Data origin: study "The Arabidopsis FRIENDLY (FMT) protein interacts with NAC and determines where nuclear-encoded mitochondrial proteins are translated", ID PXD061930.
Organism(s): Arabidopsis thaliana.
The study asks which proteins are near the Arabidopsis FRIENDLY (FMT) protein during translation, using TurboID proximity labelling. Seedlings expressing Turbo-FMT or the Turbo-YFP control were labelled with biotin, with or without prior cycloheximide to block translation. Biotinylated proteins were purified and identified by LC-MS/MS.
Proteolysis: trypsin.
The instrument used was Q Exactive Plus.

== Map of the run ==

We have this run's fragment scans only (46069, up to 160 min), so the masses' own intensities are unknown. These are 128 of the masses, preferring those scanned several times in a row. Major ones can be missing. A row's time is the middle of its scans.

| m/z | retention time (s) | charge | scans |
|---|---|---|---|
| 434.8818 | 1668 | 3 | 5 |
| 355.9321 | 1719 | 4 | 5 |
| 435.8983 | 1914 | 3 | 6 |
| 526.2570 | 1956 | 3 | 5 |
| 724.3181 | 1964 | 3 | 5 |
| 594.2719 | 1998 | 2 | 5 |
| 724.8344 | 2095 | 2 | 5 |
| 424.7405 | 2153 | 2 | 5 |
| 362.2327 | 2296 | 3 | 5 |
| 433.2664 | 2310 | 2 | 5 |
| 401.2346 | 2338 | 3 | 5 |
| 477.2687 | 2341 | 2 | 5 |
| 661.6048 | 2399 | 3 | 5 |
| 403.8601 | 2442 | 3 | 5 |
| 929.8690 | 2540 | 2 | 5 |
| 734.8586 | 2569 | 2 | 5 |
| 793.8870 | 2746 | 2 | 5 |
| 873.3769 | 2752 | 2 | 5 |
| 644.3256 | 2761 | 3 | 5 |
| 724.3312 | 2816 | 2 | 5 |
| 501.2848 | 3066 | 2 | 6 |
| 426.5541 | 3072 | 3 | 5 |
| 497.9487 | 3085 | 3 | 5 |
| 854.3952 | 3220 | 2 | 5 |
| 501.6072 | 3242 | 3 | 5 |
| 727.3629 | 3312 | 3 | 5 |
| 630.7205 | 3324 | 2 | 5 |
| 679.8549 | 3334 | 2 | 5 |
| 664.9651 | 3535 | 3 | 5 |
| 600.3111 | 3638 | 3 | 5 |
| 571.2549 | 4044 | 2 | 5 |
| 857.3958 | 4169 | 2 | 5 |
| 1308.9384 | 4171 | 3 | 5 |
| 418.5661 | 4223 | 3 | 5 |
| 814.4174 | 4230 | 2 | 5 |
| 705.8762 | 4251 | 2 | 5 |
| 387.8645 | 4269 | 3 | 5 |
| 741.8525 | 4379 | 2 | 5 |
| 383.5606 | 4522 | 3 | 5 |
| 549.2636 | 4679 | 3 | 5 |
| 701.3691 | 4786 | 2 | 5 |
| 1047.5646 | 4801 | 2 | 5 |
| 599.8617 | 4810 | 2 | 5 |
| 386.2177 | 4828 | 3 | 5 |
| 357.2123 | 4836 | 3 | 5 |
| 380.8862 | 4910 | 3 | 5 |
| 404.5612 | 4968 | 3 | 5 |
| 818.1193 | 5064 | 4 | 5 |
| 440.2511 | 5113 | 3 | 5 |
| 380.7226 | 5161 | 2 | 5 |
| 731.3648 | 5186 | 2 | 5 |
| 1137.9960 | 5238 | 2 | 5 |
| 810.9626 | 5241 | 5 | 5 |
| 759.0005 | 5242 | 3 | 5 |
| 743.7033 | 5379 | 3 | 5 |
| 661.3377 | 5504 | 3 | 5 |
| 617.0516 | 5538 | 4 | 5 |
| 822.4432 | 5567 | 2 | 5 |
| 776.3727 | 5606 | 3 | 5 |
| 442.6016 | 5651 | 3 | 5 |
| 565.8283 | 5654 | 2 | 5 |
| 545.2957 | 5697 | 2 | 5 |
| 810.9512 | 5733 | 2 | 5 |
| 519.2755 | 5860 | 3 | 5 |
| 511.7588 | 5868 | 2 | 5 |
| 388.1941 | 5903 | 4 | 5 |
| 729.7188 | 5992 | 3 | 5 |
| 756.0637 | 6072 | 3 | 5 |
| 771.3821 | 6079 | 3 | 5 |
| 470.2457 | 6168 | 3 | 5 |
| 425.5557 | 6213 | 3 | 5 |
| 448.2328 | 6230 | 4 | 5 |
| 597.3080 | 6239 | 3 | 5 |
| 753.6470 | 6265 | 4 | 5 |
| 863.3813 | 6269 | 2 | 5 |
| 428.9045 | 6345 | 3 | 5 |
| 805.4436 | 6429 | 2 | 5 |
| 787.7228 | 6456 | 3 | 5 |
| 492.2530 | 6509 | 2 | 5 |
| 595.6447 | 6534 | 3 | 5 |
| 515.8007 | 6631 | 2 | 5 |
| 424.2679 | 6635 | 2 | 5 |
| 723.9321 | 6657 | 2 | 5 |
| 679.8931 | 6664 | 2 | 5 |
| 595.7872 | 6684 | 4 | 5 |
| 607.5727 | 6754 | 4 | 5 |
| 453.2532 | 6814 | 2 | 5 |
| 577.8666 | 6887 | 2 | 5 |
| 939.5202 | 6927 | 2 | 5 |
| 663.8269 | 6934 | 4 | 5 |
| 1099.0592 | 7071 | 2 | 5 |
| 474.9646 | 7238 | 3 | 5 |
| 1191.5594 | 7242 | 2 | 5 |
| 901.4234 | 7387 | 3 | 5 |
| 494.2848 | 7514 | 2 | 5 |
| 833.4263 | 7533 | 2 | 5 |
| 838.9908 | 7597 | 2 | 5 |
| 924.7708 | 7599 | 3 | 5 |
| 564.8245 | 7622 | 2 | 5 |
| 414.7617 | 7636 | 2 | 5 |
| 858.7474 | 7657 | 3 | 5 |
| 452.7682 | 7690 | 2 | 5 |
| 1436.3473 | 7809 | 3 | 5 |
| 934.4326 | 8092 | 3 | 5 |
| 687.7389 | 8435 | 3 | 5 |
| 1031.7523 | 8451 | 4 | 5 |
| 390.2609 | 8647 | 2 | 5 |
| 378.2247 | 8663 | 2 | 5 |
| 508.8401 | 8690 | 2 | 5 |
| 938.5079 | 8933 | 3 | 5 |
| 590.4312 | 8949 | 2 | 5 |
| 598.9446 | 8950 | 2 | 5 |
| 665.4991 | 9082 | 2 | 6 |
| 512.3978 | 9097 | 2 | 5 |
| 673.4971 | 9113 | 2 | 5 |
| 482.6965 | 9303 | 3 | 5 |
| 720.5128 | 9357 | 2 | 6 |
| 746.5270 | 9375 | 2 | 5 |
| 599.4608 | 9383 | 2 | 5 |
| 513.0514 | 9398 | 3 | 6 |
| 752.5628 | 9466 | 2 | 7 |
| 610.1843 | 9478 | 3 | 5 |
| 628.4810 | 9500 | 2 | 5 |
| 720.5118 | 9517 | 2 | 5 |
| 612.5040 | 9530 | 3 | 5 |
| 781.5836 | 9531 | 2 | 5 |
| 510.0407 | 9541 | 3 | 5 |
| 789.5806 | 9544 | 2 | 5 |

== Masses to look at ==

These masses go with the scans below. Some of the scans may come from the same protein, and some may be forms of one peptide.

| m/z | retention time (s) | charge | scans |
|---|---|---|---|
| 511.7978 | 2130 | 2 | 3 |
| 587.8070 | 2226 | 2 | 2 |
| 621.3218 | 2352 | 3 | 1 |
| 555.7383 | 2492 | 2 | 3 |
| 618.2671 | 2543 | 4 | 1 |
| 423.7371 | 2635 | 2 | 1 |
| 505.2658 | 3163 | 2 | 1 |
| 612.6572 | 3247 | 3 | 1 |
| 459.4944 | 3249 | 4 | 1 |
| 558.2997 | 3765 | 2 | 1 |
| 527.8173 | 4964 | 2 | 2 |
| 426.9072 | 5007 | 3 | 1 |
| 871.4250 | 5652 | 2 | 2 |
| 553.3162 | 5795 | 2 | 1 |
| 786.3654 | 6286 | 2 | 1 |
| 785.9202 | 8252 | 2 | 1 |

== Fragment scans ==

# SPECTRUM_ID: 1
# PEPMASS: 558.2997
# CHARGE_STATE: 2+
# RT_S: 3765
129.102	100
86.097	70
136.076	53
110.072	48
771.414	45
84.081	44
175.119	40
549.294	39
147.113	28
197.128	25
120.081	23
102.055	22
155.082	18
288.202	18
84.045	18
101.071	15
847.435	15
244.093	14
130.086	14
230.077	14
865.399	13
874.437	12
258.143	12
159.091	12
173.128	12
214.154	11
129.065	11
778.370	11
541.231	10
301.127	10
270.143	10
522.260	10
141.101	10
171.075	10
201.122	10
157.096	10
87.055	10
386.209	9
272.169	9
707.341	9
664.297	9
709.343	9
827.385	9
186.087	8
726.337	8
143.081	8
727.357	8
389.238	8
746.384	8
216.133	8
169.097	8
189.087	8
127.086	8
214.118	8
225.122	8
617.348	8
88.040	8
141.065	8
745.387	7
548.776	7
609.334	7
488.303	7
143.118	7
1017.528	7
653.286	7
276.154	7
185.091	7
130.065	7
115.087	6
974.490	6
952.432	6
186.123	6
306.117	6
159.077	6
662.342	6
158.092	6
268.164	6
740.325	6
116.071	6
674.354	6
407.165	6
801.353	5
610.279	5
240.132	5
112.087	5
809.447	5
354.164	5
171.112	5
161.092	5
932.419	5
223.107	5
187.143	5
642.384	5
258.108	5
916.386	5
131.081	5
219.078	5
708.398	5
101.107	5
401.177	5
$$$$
Best match: QLEQEVLEK [0.99]
Peak identities: 147.113 y1, 276.154 y2, 389.238 y3, 488.303 y4, 617.348 y5, 874.437 y7, 727.357 b6, 129.102 y1-H2O, 130.086 y1-NH3, 258.143 y2-H2O, 225.122 b2-NH3, 354.164 b3-NH3, 610.279 b5-H2O, 709.343 b6-H2O, 101.071 a1, 214.154 a2, 549.294 p-H2O++, 84.045 E-H2O immonium, 84.081 K-NH3 immonium, 86.097 L/I immonium, 101.107 K immonium, 102.055 E immonium

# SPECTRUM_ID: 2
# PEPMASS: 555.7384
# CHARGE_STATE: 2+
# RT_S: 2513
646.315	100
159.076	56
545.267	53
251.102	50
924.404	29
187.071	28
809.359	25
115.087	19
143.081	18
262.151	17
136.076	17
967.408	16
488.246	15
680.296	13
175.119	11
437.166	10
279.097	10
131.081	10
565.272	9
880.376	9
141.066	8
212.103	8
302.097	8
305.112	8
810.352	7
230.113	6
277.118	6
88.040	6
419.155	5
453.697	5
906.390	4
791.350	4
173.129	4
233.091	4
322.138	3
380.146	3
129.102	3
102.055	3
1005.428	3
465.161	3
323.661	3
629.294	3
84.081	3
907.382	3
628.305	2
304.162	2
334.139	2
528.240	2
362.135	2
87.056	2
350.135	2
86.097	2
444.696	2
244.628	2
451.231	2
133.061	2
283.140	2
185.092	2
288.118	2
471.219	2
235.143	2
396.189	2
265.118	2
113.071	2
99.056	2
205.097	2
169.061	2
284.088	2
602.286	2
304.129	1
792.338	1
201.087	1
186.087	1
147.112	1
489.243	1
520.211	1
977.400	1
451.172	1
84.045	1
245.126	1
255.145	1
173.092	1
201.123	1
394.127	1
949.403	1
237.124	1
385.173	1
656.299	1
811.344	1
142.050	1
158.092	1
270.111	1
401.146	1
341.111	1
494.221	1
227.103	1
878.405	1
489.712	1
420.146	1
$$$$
Best match: unassigned

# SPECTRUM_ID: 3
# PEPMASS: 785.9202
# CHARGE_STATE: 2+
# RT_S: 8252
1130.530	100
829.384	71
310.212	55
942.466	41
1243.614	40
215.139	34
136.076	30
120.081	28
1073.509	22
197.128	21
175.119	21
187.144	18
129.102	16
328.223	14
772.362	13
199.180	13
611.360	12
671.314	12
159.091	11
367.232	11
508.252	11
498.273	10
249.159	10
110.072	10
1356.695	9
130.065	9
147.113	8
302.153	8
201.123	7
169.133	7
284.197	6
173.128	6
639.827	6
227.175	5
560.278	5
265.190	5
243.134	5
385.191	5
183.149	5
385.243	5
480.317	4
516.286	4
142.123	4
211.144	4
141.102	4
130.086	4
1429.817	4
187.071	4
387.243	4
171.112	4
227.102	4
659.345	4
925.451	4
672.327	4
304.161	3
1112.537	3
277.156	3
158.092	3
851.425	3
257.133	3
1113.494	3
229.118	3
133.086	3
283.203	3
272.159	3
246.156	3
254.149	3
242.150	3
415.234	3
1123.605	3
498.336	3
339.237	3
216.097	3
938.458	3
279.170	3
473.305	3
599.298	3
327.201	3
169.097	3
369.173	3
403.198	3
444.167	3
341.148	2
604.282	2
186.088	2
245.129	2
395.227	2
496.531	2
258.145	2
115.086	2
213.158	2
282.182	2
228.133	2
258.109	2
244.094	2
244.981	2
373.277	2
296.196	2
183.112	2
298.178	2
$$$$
Best match: LTILGMLGTYGFER [0.99]
Peak identities: 175.119 y1, 304.161 y2, 508.252 y4, 671.314 y5, 772.362 y6, 829.384 y7, 942.466 y8, 1073.509 y9, 1130.530 y10, 1243.614 y11, 1356.695 y12, 215.139 b2, 328.223 b3, 158.092 y1-NH3, 1113.494 y10-NH3, 197.128 b2-H2O, 310.212 b3-H2O, 480.317 b5-H2O, 611.360 b6-H2O, 187.144 a2, 171.112 int(LG), 199.180 int(IL-CO), 227.175 int(IL), 254.149 int(LGT-H2O), 272.159 int(LGT), 284.197 int(ILG), 302.153 int(LGM), 385.243 int(TILG), 403.198 int(MLGT), 120.081 F immonium, 136.076 Y immonium

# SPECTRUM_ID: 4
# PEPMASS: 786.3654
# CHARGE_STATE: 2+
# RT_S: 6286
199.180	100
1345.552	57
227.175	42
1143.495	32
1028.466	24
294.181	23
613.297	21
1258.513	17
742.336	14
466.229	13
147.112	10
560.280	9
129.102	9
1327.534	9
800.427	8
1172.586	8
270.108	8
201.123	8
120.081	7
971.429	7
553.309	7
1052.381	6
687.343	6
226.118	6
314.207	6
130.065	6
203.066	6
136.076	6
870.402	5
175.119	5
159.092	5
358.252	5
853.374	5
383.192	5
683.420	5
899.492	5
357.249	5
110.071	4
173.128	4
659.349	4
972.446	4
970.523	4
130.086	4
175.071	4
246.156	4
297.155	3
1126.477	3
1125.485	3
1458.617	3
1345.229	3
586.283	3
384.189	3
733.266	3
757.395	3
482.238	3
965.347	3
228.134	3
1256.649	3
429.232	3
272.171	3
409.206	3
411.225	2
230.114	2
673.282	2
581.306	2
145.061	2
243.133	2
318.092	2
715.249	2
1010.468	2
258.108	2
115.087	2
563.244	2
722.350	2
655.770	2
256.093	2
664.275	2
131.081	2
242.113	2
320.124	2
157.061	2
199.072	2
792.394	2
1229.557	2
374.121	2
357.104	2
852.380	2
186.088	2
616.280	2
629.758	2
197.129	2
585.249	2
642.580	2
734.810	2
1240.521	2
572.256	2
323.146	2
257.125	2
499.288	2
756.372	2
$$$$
Best match: LLSDN(deam)GTQEFGDFK [0.99]
Peak identities: 147.112 y1, 294.181 y2, 409.206 y3, 466.229 y4, 613.297 y5, 742.336 y6, 870.402 y7, 971.429 y8, 1028.466 y9, 1143.495 y10, 572.256 y10++, 1258.513 y11, 629.758 y11++, 1345.552 y12, 673.282 y12++, 1458.617 y13, 227.175 b2, 314.207 b3, 429.232 b4, 129.102 y1-H2O, 130.086 y1-NH3, 852.380 y7-H2O, 853.374 y7-NH3, 1010.468 y9-H2O, 1125.485 y10-H2O, 1126.477 y10-NH3, 563.244 y10-H2O++, 1240.521 y11-H2O, 1327.534 y12-H2O, 664.275 y12-H2O++, 411.225 b4-H2O, 199.180 a2, 173.128 int(LS-CO), 175.071 int(SD-CO), 201.123 int(LS), 203.066 int(SD), 230.114 int(TQ), 258.108 int(QE), 318.092 int(SDN(deam)), 320.124 int(FGD), 120.081 F immonium

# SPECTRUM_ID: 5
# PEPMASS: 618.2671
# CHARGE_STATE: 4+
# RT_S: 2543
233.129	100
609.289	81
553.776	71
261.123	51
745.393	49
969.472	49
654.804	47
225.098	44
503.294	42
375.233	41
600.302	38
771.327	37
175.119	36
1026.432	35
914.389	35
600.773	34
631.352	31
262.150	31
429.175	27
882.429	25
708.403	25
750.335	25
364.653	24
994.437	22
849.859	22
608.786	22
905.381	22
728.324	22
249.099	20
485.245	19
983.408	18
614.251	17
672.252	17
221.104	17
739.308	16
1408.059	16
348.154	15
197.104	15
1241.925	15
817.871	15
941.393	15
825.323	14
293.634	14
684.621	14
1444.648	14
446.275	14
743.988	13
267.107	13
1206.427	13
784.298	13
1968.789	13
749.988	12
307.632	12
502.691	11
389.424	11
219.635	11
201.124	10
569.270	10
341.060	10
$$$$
Best match: ASPYSHENEM(ox)SDHSHNQQISR [0.50] / ASPYSHENEM(ox)SDHSHNQQLSR [0.50]
I/L variants: identical fragment masses.
Peak identities for the leading candidate: 175.119 y1, 262.150 y2, 375.233 y3, 503.294 y4, 631.352 y5, 745.393 y6, 969.472 y8, 485.245 y8++, 553.776 y9++, 654.804 y11++, 728.324 y12++, 849.859 y14++, 914.389 y15++, 1026.432 y17++, 684.621 y17+++, 771.327 y19+++, 905.381 y15-H2O++, 994.437 y17-CH4SO++, 348.154 int(SPY), 614.251 int(PYSHE)

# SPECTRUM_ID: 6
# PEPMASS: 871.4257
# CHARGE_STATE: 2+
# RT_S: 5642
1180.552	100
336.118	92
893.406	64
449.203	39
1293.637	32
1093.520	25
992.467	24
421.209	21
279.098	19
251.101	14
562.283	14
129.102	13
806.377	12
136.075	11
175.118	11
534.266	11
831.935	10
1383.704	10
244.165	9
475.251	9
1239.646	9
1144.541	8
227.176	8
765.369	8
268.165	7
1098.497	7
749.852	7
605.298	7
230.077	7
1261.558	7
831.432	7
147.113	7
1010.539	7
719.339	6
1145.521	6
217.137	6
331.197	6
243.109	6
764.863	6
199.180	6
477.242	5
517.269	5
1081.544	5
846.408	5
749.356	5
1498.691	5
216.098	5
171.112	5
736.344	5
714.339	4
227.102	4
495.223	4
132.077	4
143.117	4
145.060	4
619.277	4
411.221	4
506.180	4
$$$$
Best match: DYGLISTVSSNAGSSQR [0.99]
Peak identities: 175.118 y1, 477.242 y4, 534.266 y5, 605.298 y6, 719.339 y7, 806.377 y8, 893.406 y9, 992.467 y10, 1093.520 y11, 1180.552 y12, 1293.637 y13, 279.098 b2, 336.118 b3, 449.203 b4, 562.283 b5, 831.432 b8-H2O, 251.101 a2, 421.209 a4, 143.117 int(GL-CO), 145.060 int(GS), 171.112 int(GL), 199.180 int(LI-CO), 216.098 int(SQ), 227.176 int(LI), 243.109 int(NAG), 136.075 Y immonium

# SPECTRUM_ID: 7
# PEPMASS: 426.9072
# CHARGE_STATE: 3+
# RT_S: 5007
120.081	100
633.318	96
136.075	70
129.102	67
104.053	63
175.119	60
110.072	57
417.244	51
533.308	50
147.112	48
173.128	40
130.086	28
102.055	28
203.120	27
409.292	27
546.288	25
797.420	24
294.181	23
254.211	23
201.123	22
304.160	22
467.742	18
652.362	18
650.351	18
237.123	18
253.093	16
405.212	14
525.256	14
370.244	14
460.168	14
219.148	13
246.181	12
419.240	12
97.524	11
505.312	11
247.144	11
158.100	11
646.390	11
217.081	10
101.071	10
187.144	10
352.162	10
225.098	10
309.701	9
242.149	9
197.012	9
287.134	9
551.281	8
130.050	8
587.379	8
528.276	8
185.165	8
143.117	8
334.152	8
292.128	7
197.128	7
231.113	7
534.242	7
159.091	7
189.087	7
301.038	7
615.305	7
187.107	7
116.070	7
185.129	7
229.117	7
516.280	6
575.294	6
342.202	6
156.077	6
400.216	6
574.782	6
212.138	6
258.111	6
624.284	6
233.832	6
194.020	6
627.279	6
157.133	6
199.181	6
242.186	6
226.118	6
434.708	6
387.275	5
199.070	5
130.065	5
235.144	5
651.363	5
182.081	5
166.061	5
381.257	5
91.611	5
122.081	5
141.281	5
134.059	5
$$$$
Best match: KLQYISELER [0.99]
Peak identities: 175.119 y1, 304.160 y2, 417.244 y3, 546.288 y4, 633.318 y5, 242.186 b2, 370.244 b3, 533.308 b4, 646.390 b5, 287.134 y2-NH3, 400.216 y3-NH3, 528.276 y4-H2O, 615.305 y5-H2O, 516.280 b4-NH3, 505.312 a4, 405.212 int(LQY), 101.071 Q immonium, 102.055 E immonium, 136.075 Y immonium

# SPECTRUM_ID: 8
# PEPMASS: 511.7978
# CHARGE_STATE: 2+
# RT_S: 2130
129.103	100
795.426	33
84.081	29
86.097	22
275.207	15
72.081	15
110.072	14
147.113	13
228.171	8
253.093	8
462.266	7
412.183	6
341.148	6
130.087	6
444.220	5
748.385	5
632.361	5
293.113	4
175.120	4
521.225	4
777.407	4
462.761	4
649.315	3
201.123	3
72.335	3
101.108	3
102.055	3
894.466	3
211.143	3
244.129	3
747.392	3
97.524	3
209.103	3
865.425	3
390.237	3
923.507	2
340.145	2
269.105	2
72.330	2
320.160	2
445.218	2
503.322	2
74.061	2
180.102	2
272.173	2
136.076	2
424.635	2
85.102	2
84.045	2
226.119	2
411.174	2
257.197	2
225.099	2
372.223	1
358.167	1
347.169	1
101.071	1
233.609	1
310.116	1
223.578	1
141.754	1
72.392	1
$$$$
Best match: VKYELDKK [0.99]
Peak identities: 147.113 y1, 275.207 y2, 390.237 y3, 503.322 y4, 632.361 y5, 795.426 y6, 923.507 y7, 462.266 y7++, 228.171 b2, 748.385 b6, 129.103 y1-H2O, 130.087 y1-NH3, 257.197 y2-H2O, 372.223 y3-H2O, 777.407 y6-H2O, 211.143 b2-NH3, 521.225 int(YELD), 72.081 V immonium, 84.045 E-H2O immonium, 84.081 K-NH3 immonium, 86.097 L/I immonium, 101.108 K immonium, 102.055 E immonium, 136.076 Y immonium

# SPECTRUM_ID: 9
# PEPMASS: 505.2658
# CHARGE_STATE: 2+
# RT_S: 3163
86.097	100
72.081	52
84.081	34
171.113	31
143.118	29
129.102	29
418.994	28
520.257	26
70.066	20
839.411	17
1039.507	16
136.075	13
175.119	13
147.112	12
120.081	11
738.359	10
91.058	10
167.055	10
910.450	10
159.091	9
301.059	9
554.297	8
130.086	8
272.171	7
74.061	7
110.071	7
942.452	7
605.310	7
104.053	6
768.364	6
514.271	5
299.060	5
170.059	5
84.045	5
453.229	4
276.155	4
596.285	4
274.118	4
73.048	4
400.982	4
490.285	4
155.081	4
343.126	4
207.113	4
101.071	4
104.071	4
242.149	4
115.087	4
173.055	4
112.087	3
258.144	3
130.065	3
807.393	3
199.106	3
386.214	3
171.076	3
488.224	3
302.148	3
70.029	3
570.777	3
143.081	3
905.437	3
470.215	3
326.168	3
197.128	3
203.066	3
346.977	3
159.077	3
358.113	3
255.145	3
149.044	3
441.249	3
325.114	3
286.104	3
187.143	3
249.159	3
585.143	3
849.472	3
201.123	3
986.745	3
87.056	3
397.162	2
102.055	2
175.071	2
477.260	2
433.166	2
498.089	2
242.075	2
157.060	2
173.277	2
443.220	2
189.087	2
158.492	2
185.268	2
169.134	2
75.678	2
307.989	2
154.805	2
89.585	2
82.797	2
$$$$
Best match: VAAYDTIEK [0.99]
Peak identities: 147.112 y1, 276.155 y2, 490.285 y4, 605.310 y5, 839.411 y7, 910.450 y8, 171.113 b2, 242.149 b3, 129.102 y1-H2O, 130.086 y1-NH3, 258.144 y2-H2O, 143.118 a2, 72.081 V immonium, 74.061 T immonium, 84.045 E-H2O immonium, 84.081 K-NH3 immonium, 86.097 L/I immonium, 102.055 E immonium, 136.075 Y immonium

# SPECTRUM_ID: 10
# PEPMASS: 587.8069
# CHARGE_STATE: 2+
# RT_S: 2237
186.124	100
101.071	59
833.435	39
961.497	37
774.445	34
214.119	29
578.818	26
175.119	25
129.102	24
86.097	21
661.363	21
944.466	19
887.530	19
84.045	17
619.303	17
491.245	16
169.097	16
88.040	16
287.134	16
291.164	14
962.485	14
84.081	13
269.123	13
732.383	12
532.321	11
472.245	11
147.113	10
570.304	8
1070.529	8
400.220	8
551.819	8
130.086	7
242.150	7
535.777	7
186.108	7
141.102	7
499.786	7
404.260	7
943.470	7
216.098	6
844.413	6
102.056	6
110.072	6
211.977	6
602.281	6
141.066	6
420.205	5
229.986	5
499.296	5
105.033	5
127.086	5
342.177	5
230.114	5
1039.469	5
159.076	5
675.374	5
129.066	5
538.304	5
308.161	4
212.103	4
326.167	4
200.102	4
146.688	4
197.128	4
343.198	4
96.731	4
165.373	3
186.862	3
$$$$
Best match: NVQTLQAEGSK [0.99]
Peak identities: 147.113 y1, 291.164 y3, 420.205 y4, 491.245 y5, 619.303 y6, 732.383 y7, 833.435 y8, 961.497 y9, 214.119 b2, 342.177 b3, 129.102 y1-H2O, 130.086 y1-NH3, 602.281 y6-NH3, 943.470 y9-H2O, 944.466 y9-NH3, 472.245 y9-H2O++, 538.304 b5-H2O, 186.124 a2, 200.102 int(QA), 212.103 int(QT-H2O), 230.114 int(QT), 242.150 int(LQ), 343.198 int(QTL), 84.045 E-H2O immonium, 84.081 K-NH3 immonium, 86.097 L/I immonium, 101.071 Q immonium, 102.056 E immonium

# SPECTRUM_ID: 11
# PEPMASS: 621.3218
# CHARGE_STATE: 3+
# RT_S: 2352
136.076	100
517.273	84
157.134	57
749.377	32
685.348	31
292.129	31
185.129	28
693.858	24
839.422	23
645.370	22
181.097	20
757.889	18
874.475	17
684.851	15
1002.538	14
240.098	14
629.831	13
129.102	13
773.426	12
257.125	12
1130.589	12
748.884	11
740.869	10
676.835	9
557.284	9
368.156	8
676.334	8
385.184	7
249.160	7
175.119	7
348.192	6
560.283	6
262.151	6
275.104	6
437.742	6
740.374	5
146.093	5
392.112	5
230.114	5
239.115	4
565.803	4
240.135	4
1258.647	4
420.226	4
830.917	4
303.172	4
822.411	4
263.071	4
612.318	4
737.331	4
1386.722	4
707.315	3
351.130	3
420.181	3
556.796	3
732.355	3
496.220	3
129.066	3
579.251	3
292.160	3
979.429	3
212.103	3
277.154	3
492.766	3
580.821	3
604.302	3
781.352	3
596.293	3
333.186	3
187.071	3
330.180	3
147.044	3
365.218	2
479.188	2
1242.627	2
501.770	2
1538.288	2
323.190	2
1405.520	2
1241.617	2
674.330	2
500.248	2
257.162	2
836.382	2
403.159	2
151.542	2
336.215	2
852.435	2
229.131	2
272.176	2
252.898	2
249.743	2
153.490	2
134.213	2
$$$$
Best match: ALYQQQQQTQKPSASR [0.99]
Peak identities: 175.119 y1, 262.151 y2, 333.186 y3, 420.226 y4, 517.273 y5, 645.370 y6, 323.190 y6++, 773.426 y7, 874.475 y8, 437.742 y8++, 1002.538 y9, 501.770 y9++, 1130.589 y10, 565.803 y10++, 1258.647 y11, 629.831 y11++, 1386.722 y12, 693.858 y12++, 757.889 y13++, 839.422 y14++, 185.129 b2, 348.192 b3, 604.302 b5, 500.248 y5-NH3, 492.766 y9-H2O++, 556.796 y10-H2O++, 557.284 y10-NH3++, 1241.617 y11-NH3, 684.851 y12-H2O++, 685.348 y12-NH3++, 748.884 y13-H2O++, 749.377 y13-NH3++, 830.917 y14-NH3++, 330.180 b3-H2O, 157.134 a2, 212.103 int(QT-H2O), 229.131 int(QQ-CO), 230.114 int(QT), 249.160 int(LY-CO), 257.125 int(QQ), 257.162 int(QK), 277.154 int(LY), 292.129 int(YQ), 385.184 int(QQQ), 136.076 Y immonium, 1242.627 y11-NH3 isotope

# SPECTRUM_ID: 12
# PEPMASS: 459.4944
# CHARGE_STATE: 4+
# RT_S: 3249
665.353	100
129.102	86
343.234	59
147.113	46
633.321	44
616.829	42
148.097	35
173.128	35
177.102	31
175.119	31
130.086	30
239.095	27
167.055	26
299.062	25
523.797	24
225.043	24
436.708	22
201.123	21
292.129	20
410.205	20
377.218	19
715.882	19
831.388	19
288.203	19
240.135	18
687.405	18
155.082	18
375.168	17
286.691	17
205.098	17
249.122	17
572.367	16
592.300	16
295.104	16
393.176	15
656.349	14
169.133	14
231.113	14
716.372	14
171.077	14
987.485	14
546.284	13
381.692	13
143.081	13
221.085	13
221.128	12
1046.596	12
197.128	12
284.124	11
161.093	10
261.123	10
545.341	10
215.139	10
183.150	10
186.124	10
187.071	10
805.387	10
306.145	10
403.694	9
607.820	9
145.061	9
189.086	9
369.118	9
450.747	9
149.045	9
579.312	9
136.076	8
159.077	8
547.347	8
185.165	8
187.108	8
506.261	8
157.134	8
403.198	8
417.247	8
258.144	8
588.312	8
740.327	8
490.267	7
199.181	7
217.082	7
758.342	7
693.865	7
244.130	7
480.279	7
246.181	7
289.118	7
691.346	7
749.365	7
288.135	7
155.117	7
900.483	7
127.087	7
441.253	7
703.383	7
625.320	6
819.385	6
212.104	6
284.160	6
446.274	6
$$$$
Best match: LSGFTPGESSGKDTKPVK [0.99]
Peak identities: 147.113 y1, 246.181 y2, 343.234 y3, 286.691 y5++, 687.405 y6, 480.279 y9++, 1046.596 y10, 523.797 y10++, 588.312 y11++, 616.829 y12++, 665.353 y13++, 715.882 y14++, 201.123 b2, 258.144 b3, 506.261 b5, 129.102 y1-H2O, 130.086 y1-NH3, 579.312 y11-H2O++, 607.820 y12-H2O++, 656.349 y13-H2O++, 240.135 b3-H2O, 173.128 a2, 284.124 int(PGE), 288.135 int(GFT-H2O), 292.129 int(SGF), 306.145 int(GFT), 393.176 int(SGFT), 403.198 int(GFTP)

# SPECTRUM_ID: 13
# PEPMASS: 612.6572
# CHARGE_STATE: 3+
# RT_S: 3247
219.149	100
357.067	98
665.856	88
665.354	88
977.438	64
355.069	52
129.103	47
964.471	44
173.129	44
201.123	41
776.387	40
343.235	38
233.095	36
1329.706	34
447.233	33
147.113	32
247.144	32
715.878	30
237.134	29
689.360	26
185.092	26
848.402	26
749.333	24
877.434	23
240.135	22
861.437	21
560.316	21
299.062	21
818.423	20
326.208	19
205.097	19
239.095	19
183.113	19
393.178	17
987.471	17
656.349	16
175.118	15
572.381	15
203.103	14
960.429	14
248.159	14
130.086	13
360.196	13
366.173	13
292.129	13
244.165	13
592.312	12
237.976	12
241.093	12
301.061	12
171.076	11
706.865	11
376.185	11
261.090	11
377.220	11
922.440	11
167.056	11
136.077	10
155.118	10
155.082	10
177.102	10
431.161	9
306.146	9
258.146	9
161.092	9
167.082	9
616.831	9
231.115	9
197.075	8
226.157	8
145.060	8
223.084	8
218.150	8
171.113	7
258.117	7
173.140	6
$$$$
Best match: LSGFTPGESSGKDTKPVK as its M+1 isotope [0.99]
Peak identities: 147.113 y1, 343.235 y3, 572.381 y5, 616.831 y12++, 1329.706 y13, 665.354 y13++, 715.878 y14++, 861.437 y17++, 201.123 b2, 258.146 b3, 129.103 y1-H2O, 130.086 y1-NH3, 326.208 y3-NH3, 656.349 y13-H2O++, 706.865 y14-H2O++, 183.113 b2-H2O, 240.135 b3-H2O, 173.129 a2, 292.129 int(SGF), 306.146 int(GFT), 393.178 int(SGFT), 665.856 y13++ isotope

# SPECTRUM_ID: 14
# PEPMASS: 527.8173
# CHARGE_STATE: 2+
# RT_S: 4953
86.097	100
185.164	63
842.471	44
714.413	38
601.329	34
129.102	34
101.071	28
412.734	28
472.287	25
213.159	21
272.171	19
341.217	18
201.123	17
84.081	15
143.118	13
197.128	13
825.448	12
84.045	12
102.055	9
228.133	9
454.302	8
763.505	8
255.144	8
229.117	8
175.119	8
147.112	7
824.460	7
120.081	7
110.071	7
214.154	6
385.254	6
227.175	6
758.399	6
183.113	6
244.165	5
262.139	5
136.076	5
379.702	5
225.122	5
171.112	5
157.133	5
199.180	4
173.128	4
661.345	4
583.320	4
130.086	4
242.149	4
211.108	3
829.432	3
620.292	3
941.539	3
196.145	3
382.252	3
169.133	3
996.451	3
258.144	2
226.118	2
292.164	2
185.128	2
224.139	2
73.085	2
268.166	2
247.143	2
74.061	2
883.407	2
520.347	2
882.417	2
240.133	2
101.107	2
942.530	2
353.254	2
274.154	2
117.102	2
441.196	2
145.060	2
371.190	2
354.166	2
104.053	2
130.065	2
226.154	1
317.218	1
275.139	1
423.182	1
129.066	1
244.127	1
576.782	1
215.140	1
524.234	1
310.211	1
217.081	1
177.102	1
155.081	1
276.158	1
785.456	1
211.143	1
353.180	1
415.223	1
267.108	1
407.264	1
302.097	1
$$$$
Best match: LVQIESLPR [0.99]
Peak identities: 175.119 y1, 272.171 y2, 385.254 y3, 472.287 y4, 601.329 y5, 714.413 y6, 842.471 y7, 941.539 y8, 213.159 b2, 341.217 b3, 454.302 b4, 255.144 y2-NH3, 228.133 y4-NH3++, 583.320 y5-H2O, 292.164 y5-H2O++, 824.460 y7-H2O, 825.448 y7-NH3, 412.734 y7-H2O++, 185.164 a2, 173.128 int(SL-CO), 183.113 int(SL-H2O), 201.123 int(SL), 211.143 int(LP), 214.154 int(QI-CO), 217.081 int(ES), 242.149 int(QI), 353.180 int(QIE-H2O), 371.190 int(QIE), 84.045 E-H2O immonium, 86.097 L/I immonium, 101.071 Q immonium, 102.055 E immonium

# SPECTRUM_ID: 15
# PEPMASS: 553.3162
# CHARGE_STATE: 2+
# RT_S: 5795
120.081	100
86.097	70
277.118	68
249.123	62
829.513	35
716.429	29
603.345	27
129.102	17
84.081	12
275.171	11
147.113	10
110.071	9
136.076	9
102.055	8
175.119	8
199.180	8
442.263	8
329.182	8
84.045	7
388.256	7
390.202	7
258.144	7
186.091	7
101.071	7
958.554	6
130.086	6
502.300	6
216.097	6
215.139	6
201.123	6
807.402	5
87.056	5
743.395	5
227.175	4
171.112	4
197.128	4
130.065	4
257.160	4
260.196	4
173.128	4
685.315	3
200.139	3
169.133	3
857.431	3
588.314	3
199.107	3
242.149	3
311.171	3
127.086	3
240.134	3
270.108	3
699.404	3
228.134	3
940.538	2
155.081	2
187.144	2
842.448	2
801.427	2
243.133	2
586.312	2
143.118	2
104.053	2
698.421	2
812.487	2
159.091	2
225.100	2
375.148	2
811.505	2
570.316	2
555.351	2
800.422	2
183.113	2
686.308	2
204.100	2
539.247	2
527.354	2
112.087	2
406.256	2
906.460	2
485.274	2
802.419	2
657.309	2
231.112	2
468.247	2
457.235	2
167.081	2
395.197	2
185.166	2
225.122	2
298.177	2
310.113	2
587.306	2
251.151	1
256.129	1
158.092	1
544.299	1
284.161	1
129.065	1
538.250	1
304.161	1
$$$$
Best match: FEILTNLQK [0.99]
Peak identities: 147.113 y1, 275.171 y2, 388.256 y3, 502.300 y4, 603.345 y5, 716.429 y6, 829.513 y7, 958.554 y8, 277.118 b2, 390.202 b3, 129.102 y1-H2O, 130.086 y1-NH3, 257.160 y2-H2O, 258.144 y2-NH3, 698.421 y6-H2O, 699.404 y6-NH3, 811.505 y7-H2O, 812.487 y7-NH3, 406.256 y7-H2O++, 940.538 y8-H2O, 485.274 b4-H2O, 249.123 a2, 187.144 int(LT-CO), 197.128 int(LT-H2O), 199.180 int(IL-CO), 200.139 int(NL-CO), 215.139 int(LT), 216.097 int(TN), 225.122 int(EI-H2O), 227.175 int(IL), 228.134 int(NL), 242.149 int(LQ), 243.133 int(EI), 311.171 int(LTN-H2O), 329.182 int(LTN), 442.263 int(ILTN), 84.045 E-H2O immonium, 84.081 K-NH3 immonium, 86.097 L/I immonium, 87.056 N immonium, 101.071 Q immonium, 102.055 E immonium, 120.081 F immonium

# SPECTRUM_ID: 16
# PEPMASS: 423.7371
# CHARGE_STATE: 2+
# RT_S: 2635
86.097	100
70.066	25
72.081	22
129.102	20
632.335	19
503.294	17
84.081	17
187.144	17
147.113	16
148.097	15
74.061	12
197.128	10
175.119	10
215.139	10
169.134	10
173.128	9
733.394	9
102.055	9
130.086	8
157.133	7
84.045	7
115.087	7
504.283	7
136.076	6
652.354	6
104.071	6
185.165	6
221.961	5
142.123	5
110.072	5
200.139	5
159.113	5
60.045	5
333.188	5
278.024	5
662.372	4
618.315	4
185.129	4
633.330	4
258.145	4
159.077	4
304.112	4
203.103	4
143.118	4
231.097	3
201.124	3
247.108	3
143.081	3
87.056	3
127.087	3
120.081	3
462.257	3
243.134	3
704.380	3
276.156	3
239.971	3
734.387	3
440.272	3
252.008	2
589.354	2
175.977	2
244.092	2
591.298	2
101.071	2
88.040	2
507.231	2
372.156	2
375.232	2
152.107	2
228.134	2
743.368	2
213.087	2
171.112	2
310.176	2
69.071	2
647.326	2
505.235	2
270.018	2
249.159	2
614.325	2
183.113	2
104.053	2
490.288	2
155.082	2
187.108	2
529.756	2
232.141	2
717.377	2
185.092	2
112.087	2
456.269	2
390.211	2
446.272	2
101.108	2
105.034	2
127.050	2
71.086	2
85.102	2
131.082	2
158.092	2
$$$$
Best match: LTEGLTGR [0.99]
Peak identities: 175.119 y1, 232.141 y2, 333.188 y3, 446.272 y4, 503.294 y5, 632.335 y6, 215.139 b2, 158.092 y1-NH3, 614.325 y6-H2O, 197.128 b2-H2O, 187.144 a2, 74.061 T immonium, 84.045 E-H2O immonium, 86.097 L/I immonium, 102.055 E immonium, 112.087 R-NH3 immonium

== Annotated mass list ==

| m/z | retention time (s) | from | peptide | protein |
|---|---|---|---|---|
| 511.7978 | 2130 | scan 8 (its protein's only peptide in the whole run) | VKYELDKK | PPA3 (or a close relative) (rests on one peptide) |
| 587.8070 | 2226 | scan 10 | NVQTLQAEGSK | BZIP domain-containing protein (A0A5S9WQG7) |
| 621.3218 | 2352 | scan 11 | ALYQQQQQTQKPSASR | BZIP domain-containing protein (A0A5S9WQG7) |
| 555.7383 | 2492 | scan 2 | not assigned | - |
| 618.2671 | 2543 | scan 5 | ASPYSHENEM(ox)SDHSHNQQISR (I or L uncertain) | hypothetical protein (A0A7G2EV87) |
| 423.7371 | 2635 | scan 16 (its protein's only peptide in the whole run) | LTEGLTGR | P-loop containing nucleoside triphosphate hydrolases superfamily protein (F4JCC9) (rests on one peptide) |
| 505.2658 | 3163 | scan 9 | VAAYDTIEK | APS2 |
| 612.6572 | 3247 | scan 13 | LSGFTPGESSGKDTKPVK as its M+1 isotope | hypothetical protein (A0A7G2EV87) |
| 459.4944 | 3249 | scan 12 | LSGFTPGESSGKDTKPVK | hypothetical protein (A0A7G2EV87) |
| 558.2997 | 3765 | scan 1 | QLEQEVLEK | BZIP domain-containing protein (A0A5S9WQG7) |
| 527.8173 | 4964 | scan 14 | LVQIESLPR | hypothetical protein (A0A7G2EV87) |
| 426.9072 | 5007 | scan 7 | KLQYISELER | BZIP domain-containing protein (A0A5S9WQG7) (or a close relative) |
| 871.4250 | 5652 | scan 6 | DYGLISTVSSNAGSSQR | hypothetical protein (A0A7G2EV87) |
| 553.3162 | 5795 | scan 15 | FEILTNLQK | hypothetical protein (A0A7G2EV87) |
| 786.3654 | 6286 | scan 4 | LLSDN(deam)GTQEFGDFK | hypothetical protein (A0A7G2EV87) |
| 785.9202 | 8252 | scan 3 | LTILGMLGTYGFER | hypothetical protein (A0A7G2EV87) |

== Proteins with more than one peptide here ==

- Scans 1, 7, 10 and 11: 4 peptides of BZIP domain-containing protein (C24_LOCUS4754, A0A5S9WQG7). These scans cover residues 250-270, 307-315 and 322-337 of its 374 residues. 1 of the peptides could also come from a close relative.
- Scans 3, 4, 5, 6, 12, 13, 14 and 15: 7 peptides of hypothetical protein (AT9943_LOCUS14487, A0A7G2EV87). These scans cover residues 1758-1785, 1892-1938, 1942-1950 and 1966-1983 of its 2004 residues.